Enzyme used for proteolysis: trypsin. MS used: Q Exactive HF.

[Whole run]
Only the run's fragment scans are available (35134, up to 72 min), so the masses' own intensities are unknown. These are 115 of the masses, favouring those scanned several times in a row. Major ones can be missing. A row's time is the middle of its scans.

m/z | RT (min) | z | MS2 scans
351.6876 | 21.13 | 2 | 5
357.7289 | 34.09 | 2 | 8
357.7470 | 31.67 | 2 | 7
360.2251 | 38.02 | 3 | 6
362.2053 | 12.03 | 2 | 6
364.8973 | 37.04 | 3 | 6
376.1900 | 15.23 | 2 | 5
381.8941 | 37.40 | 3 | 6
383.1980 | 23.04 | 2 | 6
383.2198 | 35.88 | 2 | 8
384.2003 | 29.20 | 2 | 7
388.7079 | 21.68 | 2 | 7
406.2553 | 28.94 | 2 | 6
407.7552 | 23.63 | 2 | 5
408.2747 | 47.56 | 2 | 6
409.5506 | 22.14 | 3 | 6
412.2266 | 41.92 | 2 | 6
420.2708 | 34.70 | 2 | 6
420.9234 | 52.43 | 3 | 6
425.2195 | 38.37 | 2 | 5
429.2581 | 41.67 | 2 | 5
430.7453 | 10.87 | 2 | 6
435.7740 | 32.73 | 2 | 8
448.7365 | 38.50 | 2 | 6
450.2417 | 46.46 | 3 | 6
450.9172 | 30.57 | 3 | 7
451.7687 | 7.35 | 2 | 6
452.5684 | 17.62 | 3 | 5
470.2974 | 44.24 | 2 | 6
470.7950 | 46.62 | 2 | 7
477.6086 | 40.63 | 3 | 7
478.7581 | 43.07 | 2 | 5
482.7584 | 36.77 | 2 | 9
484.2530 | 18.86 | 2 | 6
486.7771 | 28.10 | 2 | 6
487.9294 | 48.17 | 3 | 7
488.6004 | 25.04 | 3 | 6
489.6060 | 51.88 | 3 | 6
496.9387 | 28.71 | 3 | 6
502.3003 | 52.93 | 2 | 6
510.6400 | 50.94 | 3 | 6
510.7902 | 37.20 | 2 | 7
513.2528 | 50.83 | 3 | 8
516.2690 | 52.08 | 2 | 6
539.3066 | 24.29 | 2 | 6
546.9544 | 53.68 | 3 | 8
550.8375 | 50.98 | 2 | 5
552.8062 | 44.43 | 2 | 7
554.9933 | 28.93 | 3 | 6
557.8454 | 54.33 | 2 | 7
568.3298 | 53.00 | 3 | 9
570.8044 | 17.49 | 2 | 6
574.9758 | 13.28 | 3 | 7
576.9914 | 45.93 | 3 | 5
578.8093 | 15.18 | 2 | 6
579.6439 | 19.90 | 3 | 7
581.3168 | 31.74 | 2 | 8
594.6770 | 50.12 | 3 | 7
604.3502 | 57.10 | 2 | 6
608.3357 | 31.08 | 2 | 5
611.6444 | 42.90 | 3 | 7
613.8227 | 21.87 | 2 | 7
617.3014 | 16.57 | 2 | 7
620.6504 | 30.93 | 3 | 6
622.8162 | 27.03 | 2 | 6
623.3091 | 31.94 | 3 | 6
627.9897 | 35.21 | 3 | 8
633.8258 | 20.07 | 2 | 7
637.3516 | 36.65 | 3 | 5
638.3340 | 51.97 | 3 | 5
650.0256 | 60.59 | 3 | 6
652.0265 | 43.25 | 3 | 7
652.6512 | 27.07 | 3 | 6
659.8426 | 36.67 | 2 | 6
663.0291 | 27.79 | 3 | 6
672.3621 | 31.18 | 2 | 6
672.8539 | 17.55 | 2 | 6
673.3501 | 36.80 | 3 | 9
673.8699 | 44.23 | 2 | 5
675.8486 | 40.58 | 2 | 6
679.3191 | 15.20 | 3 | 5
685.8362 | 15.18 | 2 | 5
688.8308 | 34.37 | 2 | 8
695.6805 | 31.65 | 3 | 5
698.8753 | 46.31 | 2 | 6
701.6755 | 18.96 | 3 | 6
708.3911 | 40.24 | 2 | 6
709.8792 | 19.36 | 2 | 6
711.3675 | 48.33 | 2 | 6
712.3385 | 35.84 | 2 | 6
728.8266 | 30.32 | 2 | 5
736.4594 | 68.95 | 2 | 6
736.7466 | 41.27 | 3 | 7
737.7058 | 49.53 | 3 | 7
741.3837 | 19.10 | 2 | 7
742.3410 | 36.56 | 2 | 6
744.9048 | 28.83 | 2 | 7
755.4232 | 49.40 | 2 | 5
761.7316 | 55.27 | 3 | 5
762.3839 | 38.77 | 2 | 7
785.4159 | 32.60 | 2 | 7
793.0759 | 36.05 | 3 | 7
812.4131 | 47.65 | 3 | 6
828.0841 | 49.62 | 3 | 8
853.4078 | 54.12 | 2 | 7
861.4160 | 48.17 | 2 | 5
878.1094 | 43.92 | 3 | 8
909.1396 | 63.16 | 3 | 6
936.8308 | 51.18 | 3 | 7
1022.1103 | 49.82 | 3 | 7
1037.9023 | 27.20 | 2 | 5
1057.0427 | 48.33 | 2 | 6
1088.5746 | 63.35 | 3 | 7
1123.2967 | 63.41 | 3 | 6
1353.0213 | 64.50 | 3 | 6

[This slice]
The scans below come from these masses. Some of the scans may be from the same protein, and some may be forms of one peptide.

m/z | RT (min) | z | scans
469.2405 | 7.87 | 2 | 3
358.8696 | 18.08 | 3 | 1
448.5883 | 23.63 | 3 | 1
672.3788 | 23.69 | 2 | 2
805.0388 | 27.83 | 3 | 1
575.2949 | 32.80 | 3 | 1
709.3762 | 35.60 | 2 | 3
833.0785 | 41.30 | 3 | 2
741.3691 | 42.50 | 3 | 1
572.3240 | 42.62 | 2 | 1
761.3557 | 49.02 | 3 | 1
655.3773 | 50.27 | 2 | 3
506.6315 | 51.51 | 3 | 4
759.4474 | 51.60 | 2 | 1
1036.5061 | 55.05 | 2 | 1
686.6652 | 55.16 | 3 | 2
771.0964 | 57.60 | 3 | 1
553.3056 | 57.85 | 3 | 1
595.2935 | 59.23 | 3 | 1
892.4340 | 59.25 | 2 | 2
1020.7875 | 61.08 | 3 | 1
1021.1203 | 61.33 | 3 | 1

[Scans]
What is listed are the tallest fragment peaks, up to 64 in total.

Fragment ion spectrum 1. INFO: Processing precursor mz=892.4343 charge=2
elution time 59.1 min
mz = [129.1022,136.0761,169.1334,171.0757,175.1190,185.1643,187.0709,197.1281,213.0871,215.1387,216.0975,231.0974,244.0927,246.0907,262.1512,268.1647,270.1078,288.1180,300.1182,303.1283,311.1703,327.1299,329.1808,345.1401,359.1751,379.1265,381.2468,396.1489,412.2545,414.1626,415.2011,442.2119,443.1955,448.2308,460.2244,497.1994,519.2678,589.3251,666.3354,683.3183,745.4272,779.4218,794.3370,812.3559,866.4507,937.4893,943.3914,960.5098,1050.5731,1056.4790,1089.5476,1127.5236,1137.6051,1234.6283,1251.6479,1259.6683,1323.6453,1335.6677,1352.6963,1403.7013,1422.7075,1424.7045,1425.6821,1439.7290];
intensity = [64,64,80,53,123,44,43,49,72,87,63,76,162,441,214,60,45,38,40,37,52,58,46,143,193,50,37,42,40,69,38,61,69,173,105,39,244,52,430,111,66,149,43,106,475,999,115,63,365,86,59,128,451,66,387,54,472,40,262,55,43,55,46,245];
Interpreted peaks: 175.1190 (y1); 262.1512 (y2); 448.2308 (y3); 519.2678 (y4); 666.3354 (y5); 779.4218 (y6); 866.4507 (y7); 937.4893 (y8); 1050.5731 (y9); 1137.6051 (y10); 1251.6479 (y11); 1352.6963 (y12); 1439.7290 (y13); 244.0927 (b3); 345.1401 (b4); 1234.6283 (y11-NH3); 1335.6677 (y12-NH3); 1422.7075 (y13-NH3); 327.1299 (b4-H2O); 414.1626 (b5-H2O); 216.0975 (a3); 187.0709 (internal GE); 213.0871 (internal ET-H2O); 231.0974 (internal ET); 270.1078 (internal GET-H2O); 288.1180 (internal GET); 303.1283 (internal STN)
Interpretation: GGETSTNSIASIFAWSR
Conf.: 99%

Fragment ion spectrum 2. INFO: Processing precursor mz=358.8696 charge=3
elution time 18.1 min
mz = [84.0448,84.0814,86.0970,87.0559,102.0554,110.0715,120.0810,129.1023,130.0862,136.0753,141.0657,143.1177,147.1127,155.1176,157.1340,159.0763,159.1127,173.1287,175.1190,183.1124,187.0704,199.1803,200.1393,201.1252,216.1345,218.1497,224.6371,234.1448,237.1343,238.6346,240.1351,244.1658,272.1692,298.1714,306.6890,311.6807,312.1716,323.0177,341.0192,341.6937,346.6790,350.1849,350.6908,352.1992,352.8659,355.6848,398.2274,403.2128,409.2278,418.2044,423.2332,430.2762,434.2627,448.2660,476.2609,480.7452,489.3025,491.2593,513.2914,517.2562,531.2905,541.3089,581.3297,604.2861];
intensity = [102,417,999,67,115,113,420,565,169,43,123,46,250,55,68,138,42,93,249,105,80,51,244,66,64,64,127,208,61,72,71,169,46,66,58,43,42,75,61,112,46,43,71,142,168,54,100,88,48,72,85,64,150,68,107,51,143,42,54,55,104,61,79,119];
Interpreted peaks: 147.1127 (y1); 234.1448 (y2); 434.2627 (y4); 581.3297 (y5); 409.2278 (y7++); 129.1023 (y1-H2O); 130.0862 (y1-NH3); 216.1345 (y2-H2O); 350.6908 (y6-H2O++); 240.1351 (b2-H2O); 476.2609 (b4-H2O); 238.6346 (b4-H2O++); 312.1716 (b5-H2O++); 355.6848 (b6-H2O++); 102.0554 (a1); 352.8659 (p-H2O+++); 173.1287 (internal SL-CO); 183.1124 (internal SL-H2O); 201.1252 (internal SL); 237.1343 (internal VH); 84.0448 (immonium E-H2O); 84.0814 (immonium K-NH3); 86.0970 (immonium L/I); 110.0715 (immonium H); 120.0810 (immonium F)
Interpretation: EKVHFSLSK
Conf.: 99%

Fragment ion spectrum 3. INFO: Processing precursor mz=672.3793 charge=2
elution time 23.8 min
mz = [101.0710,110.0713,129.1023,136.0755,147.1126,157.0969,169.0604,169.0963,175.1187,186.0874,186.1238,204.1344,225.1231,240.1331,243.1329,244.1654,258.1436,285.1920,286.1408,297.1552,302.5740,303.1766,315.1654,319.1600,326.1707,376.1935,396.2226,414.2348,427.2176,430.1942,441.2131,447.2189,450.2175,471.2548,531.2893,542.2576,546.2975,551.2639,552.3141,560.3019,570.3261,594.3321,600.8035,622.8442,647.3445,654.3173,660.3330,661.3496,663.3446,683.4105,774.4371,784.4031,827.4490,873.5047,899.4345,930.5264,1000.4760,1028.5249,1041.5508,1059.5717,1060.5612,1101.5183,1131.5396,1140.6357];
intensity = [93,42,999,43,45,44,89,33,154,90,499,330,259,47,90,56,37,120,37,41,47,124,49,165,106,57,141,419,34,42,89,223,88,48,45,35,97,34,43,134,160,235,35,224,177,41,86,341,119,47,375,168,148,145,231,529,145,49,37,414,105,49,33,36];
Interpreted peaks: 147.1126 (y1); 204.1344 (y2); 319.1600 (y3); 447.2189 (y4); 560.3019 (y5); 661.3496 (y6); 774.4371 (y7); 873.5047 (y8); 930.5264 (y9); 1059.5717 (y10); 594.3321 (y11++); 622.8442 (y12++); 157.0969 (b2); 285.1920 (b3); 414.2348 (b4); 471.2548 (b5); 570.3261 (b6); 683.4105 (b7); 1140.6357 (b11); 186.1238 (y2-H2O); 430.1942 (y4-NH3); 1041.5508 (y10-H2O); 396.2226 (b4-H2O); 552.3141 (b6-H2O); 129.1023 (a2); 240.1331 (internal KE-H2O); 258.1436 (internal KE); 286.1408 (internal EGV); 297.1552 (internal GKE-H2O); 315.1654 (internal GKE); 101.0710 (immonium Q)
Interpretation: VGKEGVITIQDGK
Conf.: 99%

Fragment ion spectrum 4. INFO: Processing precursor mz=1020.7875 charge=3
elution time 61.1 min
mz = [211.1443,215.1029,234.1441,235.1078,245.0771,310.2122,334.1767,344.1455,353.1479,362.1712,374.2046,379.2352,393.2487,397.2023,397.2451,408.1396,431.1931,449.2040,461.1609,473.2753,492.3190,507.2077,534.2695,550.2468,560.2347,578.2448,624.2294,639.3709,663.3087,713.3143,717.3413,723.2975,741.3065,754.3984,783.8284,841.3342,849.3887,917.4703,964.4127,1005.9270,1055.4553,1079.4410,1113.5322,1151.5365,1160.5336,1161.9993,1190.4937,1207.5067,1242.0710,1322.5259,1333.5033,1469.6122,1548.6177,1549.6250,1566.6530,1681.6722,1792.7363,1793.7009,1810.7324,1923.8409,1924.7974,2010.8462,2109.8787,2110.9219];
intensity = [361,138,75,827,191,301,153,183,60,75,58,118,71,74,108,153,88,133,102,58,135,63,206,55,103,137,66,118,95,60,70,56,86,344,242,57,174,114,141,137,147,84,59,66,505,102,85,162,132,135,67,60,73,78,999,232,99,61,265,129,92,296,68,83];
Interpreted peaks: 234.1441 (y2); 397.2023 (y3); 534.2695 (y4); 663.3087 (y5); 849.3887 (y6); 964.4127 (y7); 1079.4410 (y8); 1207.5067 (y9); 1322.5259 (y10); 1469.6122 (y11); 1566.6530 (y12); 783.8284 (y12++); 1681.6722 (y13); 841.3342 (y13++); 1810.7324 (y14); 1923.8409 (y15); 2010.8462 (y16); 1005.9270 (y16++); 2109.8787 (y17); 1055.4553 (y17++); 1160.5336 (y19++); 1242.0710 (y20++); 235.1078 (b2); 334.1767 (b3); 449.2040 (b4); 578.2448 (b5); 741.3065 (b6); 1190.4937 (y9-NH3); 1548.6177 (y12-H2O); 1549.6250 (y12-NH3); 1792.7363 (y14-H2O); 1793.7009 (y14-NH3); 1151.5365 (y19-H2O++); 431.1931 (b4-H2O); 560.2347 (b5-H2O); 723.2975 (b6-H2O); 550.2468 (a5); 713.3143 (a6); 211.1443 (internal PI); 215.1029 (internal VD); 245.0771 (internal DE); 310.2122 (internal PIV); 344.1455 (internal VDE); 362.1712 (internal FVD); 374.2046 (internal YPI); 397.2451 (internal PIVS); 408.1396 (internal DEY); 473.2753 (internal YPIV); 507.2077 (internal VDEY); 639.3709 (internal PIVSIE)
Interpretation: SFVDEYPIVSIEDPFDQDDWEHYSK
Conf.: 99%

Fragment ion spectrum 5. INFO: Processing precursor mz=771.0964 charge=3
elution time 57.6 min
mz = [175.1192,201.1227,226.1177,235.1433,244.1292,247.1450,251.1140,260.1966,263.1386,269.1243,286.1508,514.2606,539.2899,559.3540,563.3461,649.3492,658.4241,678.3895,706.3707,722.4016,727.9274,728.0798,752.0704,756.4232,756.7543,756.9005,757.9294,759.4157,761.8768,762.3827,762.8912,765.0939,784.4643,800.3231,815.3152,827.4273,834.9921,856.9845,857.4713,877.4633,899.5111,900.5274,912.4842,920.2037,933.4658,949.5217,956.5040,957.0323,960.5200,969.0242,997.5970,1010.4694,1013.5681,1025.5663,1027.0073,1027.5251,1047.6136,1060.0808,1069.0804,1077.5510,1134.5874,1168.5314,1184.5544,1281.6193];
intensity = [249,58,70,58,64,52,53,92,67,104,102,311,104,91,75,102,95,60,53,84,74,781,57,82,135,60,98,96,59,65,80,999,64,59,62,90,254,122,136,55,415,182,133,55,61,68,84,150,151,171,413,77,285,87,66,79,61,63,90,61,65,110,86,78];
Interpreted peaks: 175.1192 (y1); 559.3540 (y5); 658.4241 (y6); 678.3895 (y12++); 727.9274 (y13++); 784.4643 (y14++); 834.9921 (y15++); 899.5111 (y16++); 957.0323 (y17++); 1013.5681 (y18++); 728.0798 (y19+++); 286.1508 (b2); 514.2606 (b4); 956.5040 (b8); 649.3492 (b11++); 706.3707 (b12++); 827.4273 (b14++); 912.4842 (b16++); 969.0242 (b17++); 1025.5663 (b18++); 1069.0804 (b19++); 269.1243 (b2-NH3); 761.8768 (b13-H2O++); 762.3827 (b13-NH3++); 960.5200 (b17-NH3++); 1060.0808 (b19-H2O++); 765.0939 (p-H2O+++); 201.1227 (internal LS); 762.8912 (b13-NH3++ isotope)
Interpretation: ERLDETLVANRNEIVALLSR
Conf.: 99%

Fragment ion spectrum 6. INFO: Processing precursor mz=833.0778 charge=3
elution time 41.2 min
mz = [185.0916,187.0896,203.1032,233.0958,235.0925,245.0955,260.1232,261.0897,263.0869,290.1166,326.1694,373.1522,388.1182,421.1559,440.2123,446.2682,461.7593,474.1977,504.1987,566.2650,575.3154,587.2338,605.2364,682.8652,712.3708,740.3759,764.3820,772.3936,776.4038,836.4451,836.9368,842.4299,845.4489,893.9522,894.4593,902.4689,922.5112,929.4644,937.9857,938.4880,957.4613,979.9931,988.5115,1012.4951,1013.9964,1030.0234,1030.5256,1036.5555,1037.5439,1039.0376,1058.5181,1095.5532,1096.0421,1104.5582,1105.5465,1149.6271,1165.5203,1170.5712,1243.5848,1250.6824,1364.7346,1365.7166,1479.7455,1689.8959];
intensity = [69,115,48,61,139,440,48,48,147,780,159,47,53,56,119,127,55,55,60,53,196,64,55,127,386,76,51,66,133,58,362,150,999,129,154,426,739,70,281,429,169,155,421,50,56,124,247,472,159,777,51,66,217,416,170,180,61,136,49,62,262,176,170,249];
Interpreted peaks: 446.2682 (y4); 575.3154 (y5); 712.3708 (y6); 922.5112 (y8); 461.7593 (y8++); 1036.5555 (y9); 1149.6271 (y10); 1250.6824 (y11); 1364.7346 (y12); 682.8652 (y12++); 1479.7455 (y13); 740.3759 (y13++); 1689.8959 (y15); 845.4489 (y15++); 902.4689 (y16++); 937.9857 (y17++); 988.5115 (y18++); 1039.0376 (y19++); 1104.5582 (y20++); 290.1166 (b3); 421.1559 (b4); 836.4451 (y15-H2O++); 836.9368 (y15-NH3++); 893.9522 (y16-NH3++); 929.4644 (y17-NH3++); 979.9931 (y18-NH3++); 1030.0234 (y19-H2O++); 1030.5256 (y19-NH3++); 1095.5532 (y20-H2O++); 1096.0421 (y20-NH3++); 504.1987 (b5-H2O); 605.2364 (b6-H2O); 185.0916 (internal TT-H2O); 203.1032 (internal TT); 233.0958 (internal MT); 235.0925 (internal MM-CO); 263.0869 (internal MM); 326.1694 (internal PLD); 440.2123 (internal NPLD); 894.4593 (y16-NH3++ isotope); 938.4880 (y17++ isotope)
Interpretation: SAMMTTANPLDNTLNPIHENGKK
Conf.: 99%

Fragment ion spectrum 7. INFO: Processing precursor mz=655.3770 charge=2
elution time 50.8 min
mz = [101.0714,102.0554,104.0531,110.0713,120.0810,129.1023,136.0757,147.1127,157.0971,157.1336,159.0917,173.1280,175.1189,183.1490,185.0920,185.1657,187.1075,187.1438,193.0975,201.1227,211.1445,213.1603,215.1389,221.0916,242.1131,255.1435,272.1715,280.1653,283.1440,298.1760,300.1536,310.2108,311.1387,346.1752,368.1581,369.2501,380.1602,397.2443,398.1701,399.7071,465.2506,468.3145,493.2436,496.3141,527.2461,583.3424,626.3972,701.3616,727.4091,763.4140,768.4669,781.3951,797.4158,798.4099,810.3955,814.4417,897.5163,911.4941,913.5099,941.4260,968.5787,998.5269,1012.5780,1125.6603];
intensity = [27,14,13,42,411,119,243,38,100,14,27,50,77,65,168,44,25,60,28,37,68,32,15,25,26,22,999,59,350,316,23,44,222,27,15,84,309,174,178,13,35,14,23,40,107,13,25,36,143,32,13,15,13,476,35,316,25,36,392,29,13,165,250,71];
Interpreted peaks: 727.4091 (y6); 814.4417 (y7); 913.5099 (y8); 1012.5780 (y9); 1125.6603 (y10); 185.0920 (b2); 298.1760 (b3); 397.2443 (b4); 496.3141 (b5); 583.3424 (b6); 797.4158 (y7-NH3); 280.1653 (b3-H2O); 157.0971 (a2); 369.2501 (a4); 468.3145 (a5); 310.2108 (internal PIV)
Interpretation: SPIVVSPLRIND
Conf.: 90%

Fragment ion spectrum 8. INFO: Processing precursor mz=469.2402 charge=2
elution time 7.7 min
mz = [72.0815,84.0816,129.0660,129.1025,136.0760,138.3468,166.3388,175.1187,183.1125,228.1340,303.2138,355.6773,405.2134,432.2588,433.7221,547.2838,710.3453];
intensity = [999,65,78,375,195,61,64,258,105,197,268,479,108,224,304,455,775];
Interpreted peaks: 175.1187 (y1); 710.3453 (y6); 355.6773 (y6++); 405.2134 (y7++); 228.1340 (b2); 547.2838 (b5); 72.0815 (immonium V); 136.0760 (immonium Y)
Interpretation: QVYGVSER
Conf.: 95%

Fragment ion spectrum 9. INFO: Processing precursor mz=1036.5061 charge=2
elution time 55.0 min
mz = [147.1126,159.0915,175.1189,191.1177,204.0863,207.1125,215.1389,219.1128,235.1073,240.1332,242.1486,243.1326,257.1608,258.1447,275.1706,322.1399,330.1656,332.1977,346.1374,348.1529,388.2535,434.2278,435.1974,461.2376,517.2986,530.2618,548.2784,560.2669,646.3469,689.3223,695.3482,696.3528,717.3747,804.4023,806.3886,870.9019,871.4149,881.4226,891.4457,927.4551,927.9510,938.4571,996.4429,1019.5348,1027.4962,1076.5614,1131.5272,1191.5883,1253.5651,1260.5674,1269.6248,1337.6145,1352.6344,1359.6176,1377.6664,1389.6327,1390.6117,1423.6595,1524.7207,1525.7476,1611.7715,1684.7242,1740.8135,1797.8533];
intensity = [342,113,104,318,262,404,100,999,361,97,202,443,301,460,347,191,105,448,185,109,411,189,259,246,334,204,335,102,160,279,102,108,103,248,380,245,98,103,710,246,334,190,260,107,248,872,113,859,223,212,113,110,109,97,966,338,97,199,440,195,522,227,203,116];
Interpreted peaks: 147.1126 (y1); 275.1706 (y2); 388.2535 (y3); 804.4023 (y7); 891.4457 (y8); 1019.5348 (y9); 1076.5614 (y10); 1191.5883 (y11); 1377.6664 (y12); 689.3223 (y12++); 1524.7207 (y13); 1611.7715 (y14); 806.3886 (y14++); 1740.8135 (y15); 870.9019 (y15++); 927.4551 (y16++); 219.1128 (b2); 332.1977 (b3); 461.2376 (b4); 548.2784 (b5); 695.3482 (b6); 881.4226 (b7); 996.4429 (b8); 1684.7242 (b15); 1797.8533 (b16); 257.1608 (y2-H2O); 258.1447 (y2-NH3); 530.2618 (b5-H2O); 1352.6344 (b12-NH3); 1423.6595 (b13-NH3); 191.1177 (a2); 1027.4962 (p-H2O++); 207.1125 (internal SF-CO); 215.1389 (internal LE-CO); 235.1073 (internal SF); 242.1486 (internal LQ); 243.1326 (internal LE); 330.1656 (internal LES); 159.0915 (immonium W); 927.9510 (y16++ isotope)
Interpretation: FALESFWDGKSTAEDLQK
Conf.: 98%

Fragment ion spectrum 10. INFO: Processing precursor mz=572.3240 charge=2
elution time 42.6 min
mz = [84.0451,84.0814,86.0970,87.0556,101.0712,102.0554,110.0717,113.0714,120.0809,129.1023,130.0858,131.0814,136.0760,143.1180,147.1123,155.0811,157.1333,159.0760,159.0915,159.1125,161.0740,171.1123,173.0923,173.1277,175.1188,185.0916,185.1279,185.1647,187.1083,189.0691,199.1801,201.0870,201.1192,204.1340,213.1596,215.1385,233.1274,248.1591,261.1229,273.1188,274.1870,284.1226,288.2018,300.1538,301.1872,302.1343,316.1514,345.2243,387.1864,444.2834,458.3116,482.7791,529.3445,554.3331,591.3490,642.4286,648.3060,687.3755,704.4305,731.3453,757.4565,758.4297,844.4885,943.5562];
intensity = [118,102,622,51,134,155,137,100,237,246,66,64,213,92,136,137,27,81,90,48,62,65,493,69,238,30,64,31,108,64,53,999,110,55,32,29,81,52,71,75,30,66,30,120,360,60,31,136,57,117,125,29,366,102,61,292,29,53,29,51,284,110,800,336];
Interpreted peaks: 175.1188 (y1); 274.1870 (y2); 345.2243 (y3); 458.3116 (y4); 529.3445 (y5); 642.4286 (y6); 757.4565 (y7); 844.4885 (y8); 943.5562 (y9); 201.0870 (b2); 300.1538 (b3); 387.1864 (b4); 173.0923 (a2); 143.1180 (internal AV-CO); 157.1333 (internal IA-CO); 159.1125 (internal VS-CO); 171.1123 (internal AV); 185.1279 (internal IA); 187.1083 (internal VS); 284.1226 (internal VSD-H2O); 302.1343 (internal VSD); 316.1514 (internal EVS); 84.0451 (immonium E-H2O); 86.0970 (immonium L/I); 102.0554 (immonium E)
Interpretation: AEVSDIAIAVR
Conf.: 99%

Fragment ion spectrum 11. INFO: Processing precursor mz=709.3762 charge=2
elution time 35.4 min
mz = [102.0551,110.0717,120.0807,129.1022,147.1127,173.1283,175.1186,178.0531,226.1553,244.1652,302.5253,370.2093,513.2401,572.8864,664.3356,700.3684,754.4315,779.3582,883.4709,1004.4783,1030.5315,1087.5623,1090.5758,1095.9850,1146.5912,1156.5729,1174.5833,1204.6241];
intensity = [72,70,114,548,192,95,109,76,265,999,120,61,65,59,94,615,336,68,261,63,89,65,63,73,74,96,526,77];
Interpreted peaks: 147.1127 (y1); 244.1652 (y2); 664.3356 (y6); 779.3582 (y7); 1090.5758 (y10); 1204.6241 (y11); 754.4315 (b7); 883.4709 (b8); 1030.5315 (b9); 1087.5623 (b10); 1174.5833 (b11); 129.1022 (y1-H2O); 226.1553 (y2-H2O); 370.2093 (y4-H2O); 1156.5729 (b11-H2O); 1146.5912 (a11); 700.3684 (p-H2O++); 102.0551 (immonium E); 120.0807 (immonium F)
Interpretation: GRNVVLDEFGSPK
Conf.: 99%

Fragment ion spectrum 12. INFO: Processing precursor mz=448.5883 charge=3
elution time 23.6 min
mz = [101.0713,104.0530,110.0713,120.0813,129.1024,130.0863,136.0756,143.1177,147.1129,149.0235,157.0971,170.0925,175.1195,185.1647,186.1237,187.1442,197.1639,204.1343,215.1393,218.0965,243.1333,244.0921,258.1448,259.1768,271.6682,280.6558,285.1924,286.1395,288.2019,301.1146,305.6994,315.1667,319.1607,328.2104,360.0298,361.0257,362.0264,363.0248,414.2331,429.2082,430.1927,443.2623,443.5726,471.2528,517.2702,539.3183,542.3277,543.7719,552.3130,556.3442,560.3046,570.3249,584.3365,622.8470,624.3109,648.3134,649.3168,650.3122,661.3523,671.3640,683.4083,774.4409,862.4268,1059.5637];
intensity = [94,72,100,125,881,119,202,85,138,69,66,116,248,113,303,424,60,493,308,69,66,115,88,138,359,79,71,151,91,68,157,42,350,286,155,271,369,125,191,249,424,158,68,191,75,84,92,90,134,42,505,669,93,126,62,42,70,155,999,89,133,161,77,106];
The same neutral mass as scan 3, at another charge and at about the same time. The peaks in common include scan 3's y1, y2, y3, y5, y6, y7, y10 and y12++.
Interpreted peaks: 147.1129 (y1); 204.1343 (y2); 319.1607 (y3); 560.3046 (y5); 280.6558 (y5++); 661.3523 (y6); 774.4409 (y7); 1059.5637 (y10); 622.8470 (y12++); 157.0971 (b2); 285.1924 (b3); 414.2331 (b4); 471.2528 (b5); 570.3249 (b6); 683.4083 (b7); 130.0863 (y1-NH3); 186.1237 (y2-H2O); 429.2082 (y4-H2O); 430.1927 (y4-NH3); 552.3130 (b6-H2O); 129.1024 (a2); 443.2623 (a5); 542.3277 (a6); 187.1442 (internal IT-CO); 215.1393 (internal IT); 244.0921 (internal QD); 258.1448 (internal KE); 286.1395 (internal EGV); 301.1146 (internal QDG); 315.1667 (internal GKE); 101.0713 (immonium Q)
Interpretation: VGKEGVITIQDGK
Conf.: 99%

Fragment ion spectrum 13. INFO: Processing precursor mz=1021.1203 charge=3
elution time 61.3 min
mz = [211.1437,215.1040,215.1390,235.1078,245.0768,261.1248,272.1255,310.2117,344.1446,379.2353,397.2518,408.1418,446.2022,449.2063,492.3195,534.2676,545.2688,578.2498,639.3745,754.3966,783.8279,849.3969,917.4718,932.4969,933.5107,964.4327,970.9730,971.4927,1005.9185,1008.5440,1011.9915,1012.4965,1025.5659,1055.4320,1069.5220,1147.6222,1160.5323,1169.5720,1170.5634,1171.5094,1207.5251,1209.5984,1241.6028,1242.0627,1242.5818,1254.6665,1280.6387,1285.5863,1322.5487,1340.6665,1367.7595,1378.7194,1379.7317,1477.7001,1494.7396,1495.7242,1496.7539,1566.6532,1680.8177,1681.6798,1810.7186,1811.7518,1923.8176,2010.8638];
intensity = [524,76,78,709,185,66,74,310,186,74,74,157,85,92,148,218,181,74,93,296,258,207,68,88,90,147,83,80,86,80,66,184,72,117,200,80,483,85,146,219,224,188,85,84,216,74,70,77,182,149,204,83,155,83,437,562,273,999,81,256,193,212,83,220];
Interpreted peaks: 534.2676 (y4); 849.3969 (y6); 964.4327 (y7); 1207.5251 (y9); 1322.5487 (y10); 1566.6532 (y12); 783.8279 (y12++); 1681.6798 (y13); 1810.7186 (y14); 1923.8176 (y15); 2010.8638 (y16); 1005.9185 (y16++); 1160.5323 (y19++); 1242.0627 (y20++); 235.1078 (b2); 449.2063 (b4); 578.2498 (b5); 1494.7396 (b13); 408.1418 (internal DEY); 639.3745 (internal PIVSIE)
Interpretation: SFVDEYPIVSIEDPFDQDDWEHYSK as its M+1 isotope
Conf.: 99%

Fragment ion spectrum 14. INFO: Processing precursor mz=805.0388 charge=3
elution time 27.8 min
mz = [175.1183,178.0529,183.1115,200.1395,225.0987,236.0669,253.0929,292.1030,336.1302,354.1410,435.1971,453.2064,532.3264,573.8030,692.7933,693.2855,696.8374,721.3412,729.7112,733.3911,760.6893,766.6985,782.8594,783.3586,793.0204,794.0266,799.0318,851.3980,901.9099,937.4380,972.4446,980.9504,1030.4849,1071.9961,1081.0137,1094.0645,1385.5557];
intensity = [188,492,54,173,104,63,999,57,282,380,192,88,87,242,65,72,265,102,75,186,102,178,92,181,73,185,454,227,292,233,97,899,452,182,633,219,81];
Interpreted peaks: 175.1183 (y1); 532.3264 (y4); 573.8030 (y9++); 696.8374 (y11++); 782.8594 (y13++); 851.3980 (y14++); 901.9099 (y15++); 937.4380 (y16++); 980.9504 (y17++); 1030.4849 (y18++); 1081.0137 (y19++); 766.6985 (y20+++); 253.0929 (b2); 354.1410 (b3); 453.2064 (b4); 972.4446 (y17-NH3++); 1071.9961 (y19-H2O++); 336.1302 (b3-H2O); 435.1971 (b4-H2O); 225.0987 (a2); 799.0318 (p-H2O+++)
Interpretation: DHTVSATHGDMDQNTRDIIMR
Conf.: 99%

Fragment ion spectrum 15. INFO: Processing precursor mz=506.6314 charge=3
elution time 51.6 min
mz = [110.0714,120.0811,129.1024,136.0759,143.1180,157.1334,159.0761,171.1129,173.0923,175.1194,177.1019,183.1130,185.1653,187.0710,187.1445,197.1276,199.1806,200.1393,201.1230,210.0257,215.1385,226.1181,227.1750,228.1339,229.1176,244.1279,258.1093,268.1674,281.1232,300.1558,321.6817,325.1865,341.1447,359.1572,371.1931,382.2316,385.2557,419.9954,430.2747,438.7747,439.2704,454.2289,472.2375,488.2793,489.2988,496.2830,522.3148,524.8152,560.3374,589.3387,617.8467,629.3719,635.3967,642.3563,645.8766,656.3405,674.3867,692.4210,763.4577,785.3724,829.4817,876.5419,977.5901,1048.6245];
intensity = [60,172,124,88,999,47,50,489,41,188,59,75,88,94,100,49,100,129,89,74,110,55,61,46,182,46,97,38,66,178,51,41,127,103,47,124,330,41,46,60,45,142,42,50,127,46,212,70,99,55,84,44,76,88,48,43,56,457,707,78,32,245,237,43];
Interpreted peaks: 175.1194 (y1); 385.2557 (y3); 522.3148 (y4); 635.3967 (y5); 692.4210 (y6); 763.4577 (y7); 382.2316 (y7++); 876.5419 (y8); 438.7747 (y8++); 977.5901 (y9); 489.2988 (y9++); 1048.6245 (y10); 524.8152 (y10++); 560.3374 (y11++); 617.8467 (y12++); 674.3867 (y13++); 171.1129 (b2); 143.1180 (a2); 159.0761 (internal DA-CO); 173.0923 (internal AT); 187.0710 (internal DA); 187.1445 (internal TI-CO); 197.1276 (internal TI-H2O); 201.1230 (internal LD-CO); 215.1385 (internal TI); 226.1181 (internal AAT-H2O); 229.1176 (internal LD); 244.1279 (internal AAT); 258.1093 (internal DAA); 300.1558 (internal LDA); 359.1572 (internal DAAT); 371.1931 (internal LDAA); 110.0714 (immonium H)
Interpretation: AVLDAATIAGLHPLR
Conf.: 99%

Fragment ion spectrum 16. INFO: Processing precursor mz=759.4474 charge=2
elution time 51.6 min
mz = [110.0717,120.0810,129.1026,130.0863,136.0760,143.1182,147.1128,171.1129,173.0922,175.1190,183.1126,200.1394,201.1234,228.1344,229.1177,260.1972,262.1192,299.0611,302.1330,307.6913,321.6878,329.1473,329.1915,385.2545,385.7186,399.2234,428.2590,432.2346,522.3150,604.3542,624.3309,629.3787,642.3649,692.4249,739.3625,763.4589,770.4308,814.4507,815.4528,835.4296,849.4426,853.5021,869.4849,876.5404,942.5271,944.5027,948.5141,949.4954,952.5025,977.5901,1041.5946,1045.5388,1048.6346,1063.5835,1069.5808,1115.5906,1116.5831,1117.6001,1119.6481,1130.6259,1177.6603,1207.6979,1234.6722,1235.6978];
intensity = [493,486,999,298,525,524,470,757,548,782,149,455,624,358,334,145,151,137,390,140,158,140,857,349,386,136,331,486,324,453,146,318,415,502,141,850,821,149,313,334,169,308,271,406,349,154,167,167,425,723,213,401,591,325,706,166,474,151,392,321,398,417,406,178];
Same neutral mass as scan 15, in a different charge state and at about the same time. Recurring here: that scan's y1, y3, y4, y6, y7, y8, y9 and y10.
Interpreted peaks: 175.1190 (y1); 385.2545 (y3); 522.3150 (y4); 692.4249 (y6); 763.4589 (y7); 876.5404 (y8); 977.5901 (y9); 1048.6346 (y10); 171.1129 (b2); 399.2234 (b4); 624.3309 (b7-H2O); 143.1182 (a2); 110.0717 (immonium H)
Interpretation: AVLDAATIAGLHPLR
Conf.: 99%

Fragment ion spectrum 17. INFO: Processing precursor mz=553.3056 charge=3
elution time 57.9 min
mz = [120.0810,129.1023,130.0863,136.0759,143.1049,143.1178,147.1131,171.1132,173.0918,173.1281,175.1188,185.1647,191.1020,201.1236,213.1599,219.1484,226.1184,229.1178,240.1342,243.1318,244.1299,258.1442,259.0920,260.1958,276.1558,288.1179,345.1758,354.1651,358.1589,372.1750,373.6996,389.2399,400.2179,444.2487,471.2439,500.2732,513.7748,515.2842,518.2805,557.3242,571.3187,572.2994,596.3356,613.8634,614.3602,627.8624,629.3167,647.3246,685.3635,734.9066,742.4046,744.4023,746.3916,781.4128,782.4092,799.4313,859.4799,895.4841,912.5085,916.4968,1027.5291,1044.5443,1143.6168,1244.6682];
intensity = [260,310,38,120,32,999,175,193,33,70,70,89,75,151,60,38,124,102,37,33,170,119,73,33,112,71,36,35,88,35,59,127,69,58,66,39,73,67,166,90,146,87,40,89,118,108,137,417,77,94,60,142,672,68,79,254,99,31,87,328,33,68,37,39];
Interpreted peaks: 175.1188 (y1); 746.3916 (y6); 373.6996 (y6++); 859.4799 (y7); 916.4968 (y8); 744.4023 (y13++); 171.1132 (b2); 742.4046 (b7); 799.4313 (b8); 912.5085 (b9); 244.1299 (y4-NH3++); 1027.5291 (y9-H2O); 781.4128 (b8-H2O); 143.1178 (a2); 185.1647 (internal VI-CO); 213.1599 (internal VI); 243.1318 (internal LE)
Interpretation: AVILESEGIELITDR
Conf.: 90%

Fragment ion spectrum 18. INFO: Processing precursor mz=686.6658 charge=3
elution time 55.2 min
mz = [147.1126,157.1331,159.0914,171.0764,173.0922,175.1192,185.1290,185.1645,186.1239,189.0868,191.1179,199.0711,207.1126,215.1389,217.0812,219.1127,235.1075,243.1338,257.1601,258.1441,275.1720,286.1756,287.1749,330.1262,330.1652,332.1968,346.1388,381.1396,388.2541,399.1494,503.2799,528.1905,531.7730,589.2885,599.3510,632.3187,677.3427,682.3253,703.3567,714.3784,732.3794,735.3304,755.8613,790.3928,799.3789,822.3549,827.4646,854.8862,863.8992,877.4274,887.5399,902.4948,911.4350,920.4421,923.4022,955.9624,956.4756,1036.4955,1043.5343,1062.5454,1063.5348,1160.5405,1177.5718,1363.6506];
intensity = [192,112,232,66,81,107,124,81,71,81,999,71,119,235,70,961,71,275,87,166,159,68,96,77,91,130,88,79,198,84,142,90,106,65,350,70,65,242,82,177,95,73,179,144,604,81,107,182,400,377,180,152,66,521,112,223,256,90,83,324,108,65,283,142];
Interpreted peaks: no assignments
Interpretation: no reliable match

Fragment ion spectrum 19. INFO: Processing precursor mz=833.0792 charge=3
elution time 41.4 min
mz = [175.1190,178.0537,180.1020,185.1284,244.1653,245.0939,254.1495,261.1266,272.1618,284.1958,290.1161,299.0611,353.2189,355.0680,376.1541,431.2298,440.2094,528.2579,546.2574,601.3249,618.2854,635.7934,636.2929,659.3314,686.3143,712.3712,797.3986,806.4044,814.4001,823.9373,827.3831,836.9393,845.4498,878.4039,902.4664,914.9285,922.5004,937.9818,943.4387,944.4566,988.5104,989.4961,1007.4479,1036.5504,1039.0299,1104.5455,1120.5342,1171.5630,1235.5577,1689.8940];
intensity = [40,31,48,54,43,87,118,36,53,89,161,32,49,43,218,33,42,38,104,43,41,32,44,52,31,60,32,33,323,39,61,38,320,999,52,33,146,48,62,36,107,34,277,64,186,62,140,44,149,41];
The same precursor as scan 6 and at about the same time. The peaks in common include that scan's y9, y15, y15++, y16++, y17++, y18++, y19++ and y20++.
Interpreted peaks: 712.3712 (y6); 922.5004 (y8); 1036.5504 (y9); 1689.8940 (y15); 845.4498 (y15++); 902.4664 (y16++); 937.9818 (y17++); 988.5104 (y18++); 1039.0299 (y19++); 1104.5455 (y20++); 290.1161 (b3); 836.9393 (y15-NH3++); 440.2094 (internal NPLD)
Interpretation: SAMMTTANPLDNTLNPIHENGKK
Conf.: 90%

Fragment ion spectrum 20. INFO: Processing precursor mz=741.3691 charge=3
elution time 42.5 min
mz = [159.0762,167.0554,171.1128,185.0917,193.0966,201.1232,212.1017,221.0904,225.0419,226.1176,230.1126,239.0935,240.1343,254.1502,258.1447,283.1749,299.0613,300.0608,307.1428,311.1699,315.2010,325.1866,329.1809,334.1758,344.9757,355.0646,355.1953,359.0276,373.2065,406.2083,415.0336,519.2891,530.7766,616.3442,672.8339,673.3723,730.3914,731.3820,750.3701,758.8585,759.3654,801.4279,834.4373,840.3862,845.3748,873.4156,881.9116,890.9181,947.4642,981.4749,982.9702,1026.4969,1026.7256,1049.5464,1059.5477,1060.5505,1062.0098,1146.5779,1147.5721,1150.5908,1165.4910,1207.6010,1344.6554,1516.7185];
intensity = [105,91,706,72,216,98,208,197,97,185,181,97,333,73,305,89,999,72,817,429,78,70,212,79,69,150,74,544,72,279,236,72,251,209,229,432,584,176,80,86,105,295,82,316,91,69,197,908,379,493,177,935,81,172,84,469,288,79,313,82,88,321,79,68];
Interpreted peaks: 307.1428 (y2); 406.2083 (y3); 519.2891 (y4); 616.3442 (y5); 673.3723 (y6); 730.3914 (y7); 801.4279 (y8); 1049.5464 (y10); 1150.5908 (y11); 1207.6010 (y12); 1344.6554 (y13); 672.8339 (y13++); 1516.7185 (y15); 758.8585 (y15++); 840.3862 (y16++); 890.9181 (y17++); 947.4642 (y18++); 982.9702 (y19++); 1026.4969 (y20++); 1062.0098 (y21++); 171.1128 (b2); 258.1447 (b3); 329.1809 (b4); 881.9116 (y17-H2O++); 240.1343 (b3-H2O); 311.1699 (b4-H2O); 159.0762 (internal AS); 212.1017 (internal GGP); 230.1126 (internal ASA); 325.1866 (internal GGPL); 759.3654 (y15++ isotope)
Interpretation: VASAITYGDHGTTFAGGPLVC(+57.02)K
Conf.: 99%
Likely interfering peptide: GYISPQFVTNPEK (2+), giving 221.0904 (b2); 334.1758 (b3); 373.2065 (y3); 834.4373 (y7); 1059.5477 (y9); 1146.5779 (y10)

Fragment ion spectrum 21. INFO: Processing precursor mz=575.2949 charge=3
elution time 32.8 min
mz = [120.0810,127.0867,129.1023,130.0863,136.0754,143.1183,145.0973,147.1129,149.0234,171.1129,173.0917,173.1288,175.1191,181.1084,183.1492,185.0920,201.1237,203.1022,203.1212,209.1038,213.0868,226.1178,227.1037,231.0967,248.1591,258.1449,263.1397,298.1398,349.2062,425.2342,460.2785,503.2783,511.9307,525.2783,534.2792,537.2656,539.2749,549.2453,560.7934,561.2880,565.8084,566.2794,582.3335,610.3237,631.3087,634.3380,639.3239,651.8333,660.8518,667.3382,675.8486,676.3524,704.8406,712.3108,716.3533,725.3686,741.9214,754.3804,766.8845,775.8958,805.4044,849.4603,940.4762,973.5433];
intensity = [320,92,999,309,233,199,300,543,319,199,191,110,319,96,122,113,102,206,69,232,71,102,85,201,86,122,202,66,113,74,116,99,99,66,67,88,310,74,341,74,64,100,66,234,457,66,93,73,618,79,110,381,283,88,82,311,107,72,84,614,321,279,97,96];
Interpreted peaks: 147.1129 (y1); 503.2783 (y10++); 560.7934 (y11++); 610.3237 (y12++); 660.8518 (y13++); 725.3686 (y14++); 775.8958 (y15++); 173.0917 (b2); 129.1023 (y1-H2O); 130.0863 (y1-NH3); 766.8845 (y15-H2O++); 145.0973 (a2)
Interpretation: ATTETVDALRTGASAMK as its M+1 isotope
Conf.: 90%

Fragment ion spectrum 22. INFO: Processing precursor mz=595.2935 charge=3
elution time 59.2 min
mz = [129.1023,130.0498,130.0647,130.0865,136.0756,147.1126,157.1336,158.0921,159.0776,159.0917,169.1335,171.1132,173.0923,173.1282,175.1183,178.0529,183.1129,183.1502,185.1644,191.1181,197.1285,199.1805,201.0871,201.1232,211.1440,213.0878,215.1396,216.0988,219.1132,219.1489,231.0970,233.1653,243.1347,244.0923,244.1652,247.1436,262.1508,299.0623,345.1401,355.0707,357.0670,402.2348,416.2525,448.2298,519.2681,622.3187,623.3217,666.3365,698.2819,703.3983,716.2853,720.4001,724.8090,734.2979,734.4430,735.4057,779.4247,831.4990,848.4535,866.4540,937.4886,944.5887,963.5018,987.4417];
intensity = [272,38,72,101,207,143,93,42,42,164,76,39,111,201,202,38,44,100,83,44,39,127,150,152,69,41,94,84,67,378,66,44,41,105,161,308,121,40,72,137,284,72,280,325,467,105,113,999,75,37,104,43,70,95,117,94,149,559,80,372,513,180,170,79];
The same neutral mass as scan 1, in a different charge state and at about the same time. The peaks in common include that scan's y1, y2, y3, y4, y5, y6, y7 and y8.
Interpreted peaks: 175.1183 (y1); 262.1508 (y2); 448.2298 (y3); 519.2681 (y4); 666.3365 (y5); 779.4247 (y6); 866.4540 (y7); 937.4886 (y8); 244.0923 (b3); 345.1401 (b4); 734.2979 (b8); 158.0921 (y1-NH3); 716.2853 (b8-H2O); 987.4417 (b11-H2O); 216.0988 (a3); 159.0776 (internal AS); 173.1282 (internal SI-CO); 183.1129 (internal SI-H2O); 191.1181 (internal FA-CO); 201.1232 (internal SI); 213.0878 (internal ET-H2O); 219.1132 (internal FA); 231.0970 (internal ET); 159.0917 (immonium W)
Interpretation: GGETSTNSIASIFAWSR
Conf.: 99%

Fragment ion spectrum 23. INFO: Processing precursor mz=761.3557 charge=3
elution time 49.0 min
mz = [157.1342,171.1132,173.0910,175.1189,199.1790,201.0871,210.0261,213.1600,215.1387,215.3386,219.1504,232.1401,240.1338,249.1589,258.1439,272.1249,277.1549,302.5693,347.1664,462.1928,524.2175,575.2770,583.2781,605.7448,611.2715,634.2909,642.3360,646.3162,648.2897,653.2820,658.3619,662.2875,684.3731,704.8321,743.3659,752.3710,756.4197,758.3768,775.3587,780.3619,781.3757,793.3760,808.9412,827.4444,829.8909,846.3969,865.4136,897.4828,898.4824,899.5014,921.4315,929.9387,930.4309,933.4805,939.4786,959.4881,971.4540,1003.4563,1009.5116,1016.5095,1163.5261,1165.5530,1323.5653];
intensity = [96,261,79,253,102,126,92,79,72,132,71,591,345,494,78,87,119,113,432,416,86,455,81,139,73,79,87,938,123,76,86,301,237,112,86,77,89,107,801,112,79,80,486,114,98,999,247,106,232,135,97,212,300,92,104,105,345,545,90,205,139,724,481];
Interpreted peaks: 175.1189 (y1); 232.1401 (y2); 347.1664 (y3); 462.1928 (y4); 575.2770 (y5); 646.3162 (y6); 775.3587 (y7); 846.3969 (y8); 959.4881 (y9); 1016.5095 (y10); 829.8909 (y15++); 865.4136 (y16++); 929.9387 (y17++); 1003.4563 (y18++); 277.1549 (b2); 780.3619 (b6); 1323.5653 (b11); 662.2875 (b11++); 921.4315 (y17-NH3++); 971.4540 (y18-CH4SO++); 653.2820 (b11-H2O++); 249.1589 (a2); 752.3710 (a6); 171.1132 (internal GL); 173.0910 (internal EA-CO); 201.0871 (internal EA); 272.1249 (internal AEA)
Interpretation: LYM(+15.99)EARPMEEGLAEAIDDGR
Conf.: 99%

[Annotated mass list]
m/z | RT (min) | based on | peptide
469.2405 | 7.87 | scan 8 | QVYGVSER
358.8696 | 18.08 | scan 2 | EKVHFSLSK
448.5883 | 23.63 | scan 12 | VGKEGVITIQDGK
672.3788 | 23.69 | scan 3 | VGKEGVITIQDGK
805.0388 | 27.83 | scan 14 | DHTVSATHGDMDQNTRDIIMR
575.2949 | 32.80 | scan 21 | ATTETVDALRTGASAMK as its M+1 isotope
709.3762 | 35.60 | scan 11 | GRNVVLDEFGSPK
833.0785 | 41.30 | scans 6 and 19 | SAMMTTANPLDNTLNPIHENGKK
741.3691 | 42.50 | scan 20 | VASAITYGDHGTTFAGGPLVC(+57.02)K
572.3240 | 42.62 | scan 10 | AEVSDIAIAVR
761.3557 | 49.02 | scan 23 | LYM(+15.99)EARPMEEGLAEAIDDGR
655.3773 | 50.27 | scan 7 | SPIVVSPLRIND
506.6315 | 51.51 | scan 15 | AVLDAATIAGLHPLR
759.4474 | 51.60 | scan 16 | AVLDAATIAGLHPLR
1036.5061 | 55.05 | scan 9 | FALESFWDGKSTAEDLQK
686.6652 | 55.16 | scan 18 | not assigned
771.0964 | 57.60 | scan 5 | ERLDETLVANRNEIVALLSR
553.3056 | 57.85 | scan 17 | AVILESEGIELITDR
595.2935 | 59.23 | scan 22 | GGETSTNSIASIFAWSR
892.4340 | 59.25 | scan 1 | GGETSTNSIASIFAWSR
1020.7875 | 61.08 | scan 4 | SFVDEYPIVSIEDPFDQDDWEHYSK
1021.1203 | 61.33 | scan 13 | SFVDEYPIVSIEDPFDQDDWEHYSK as its M+1 isotope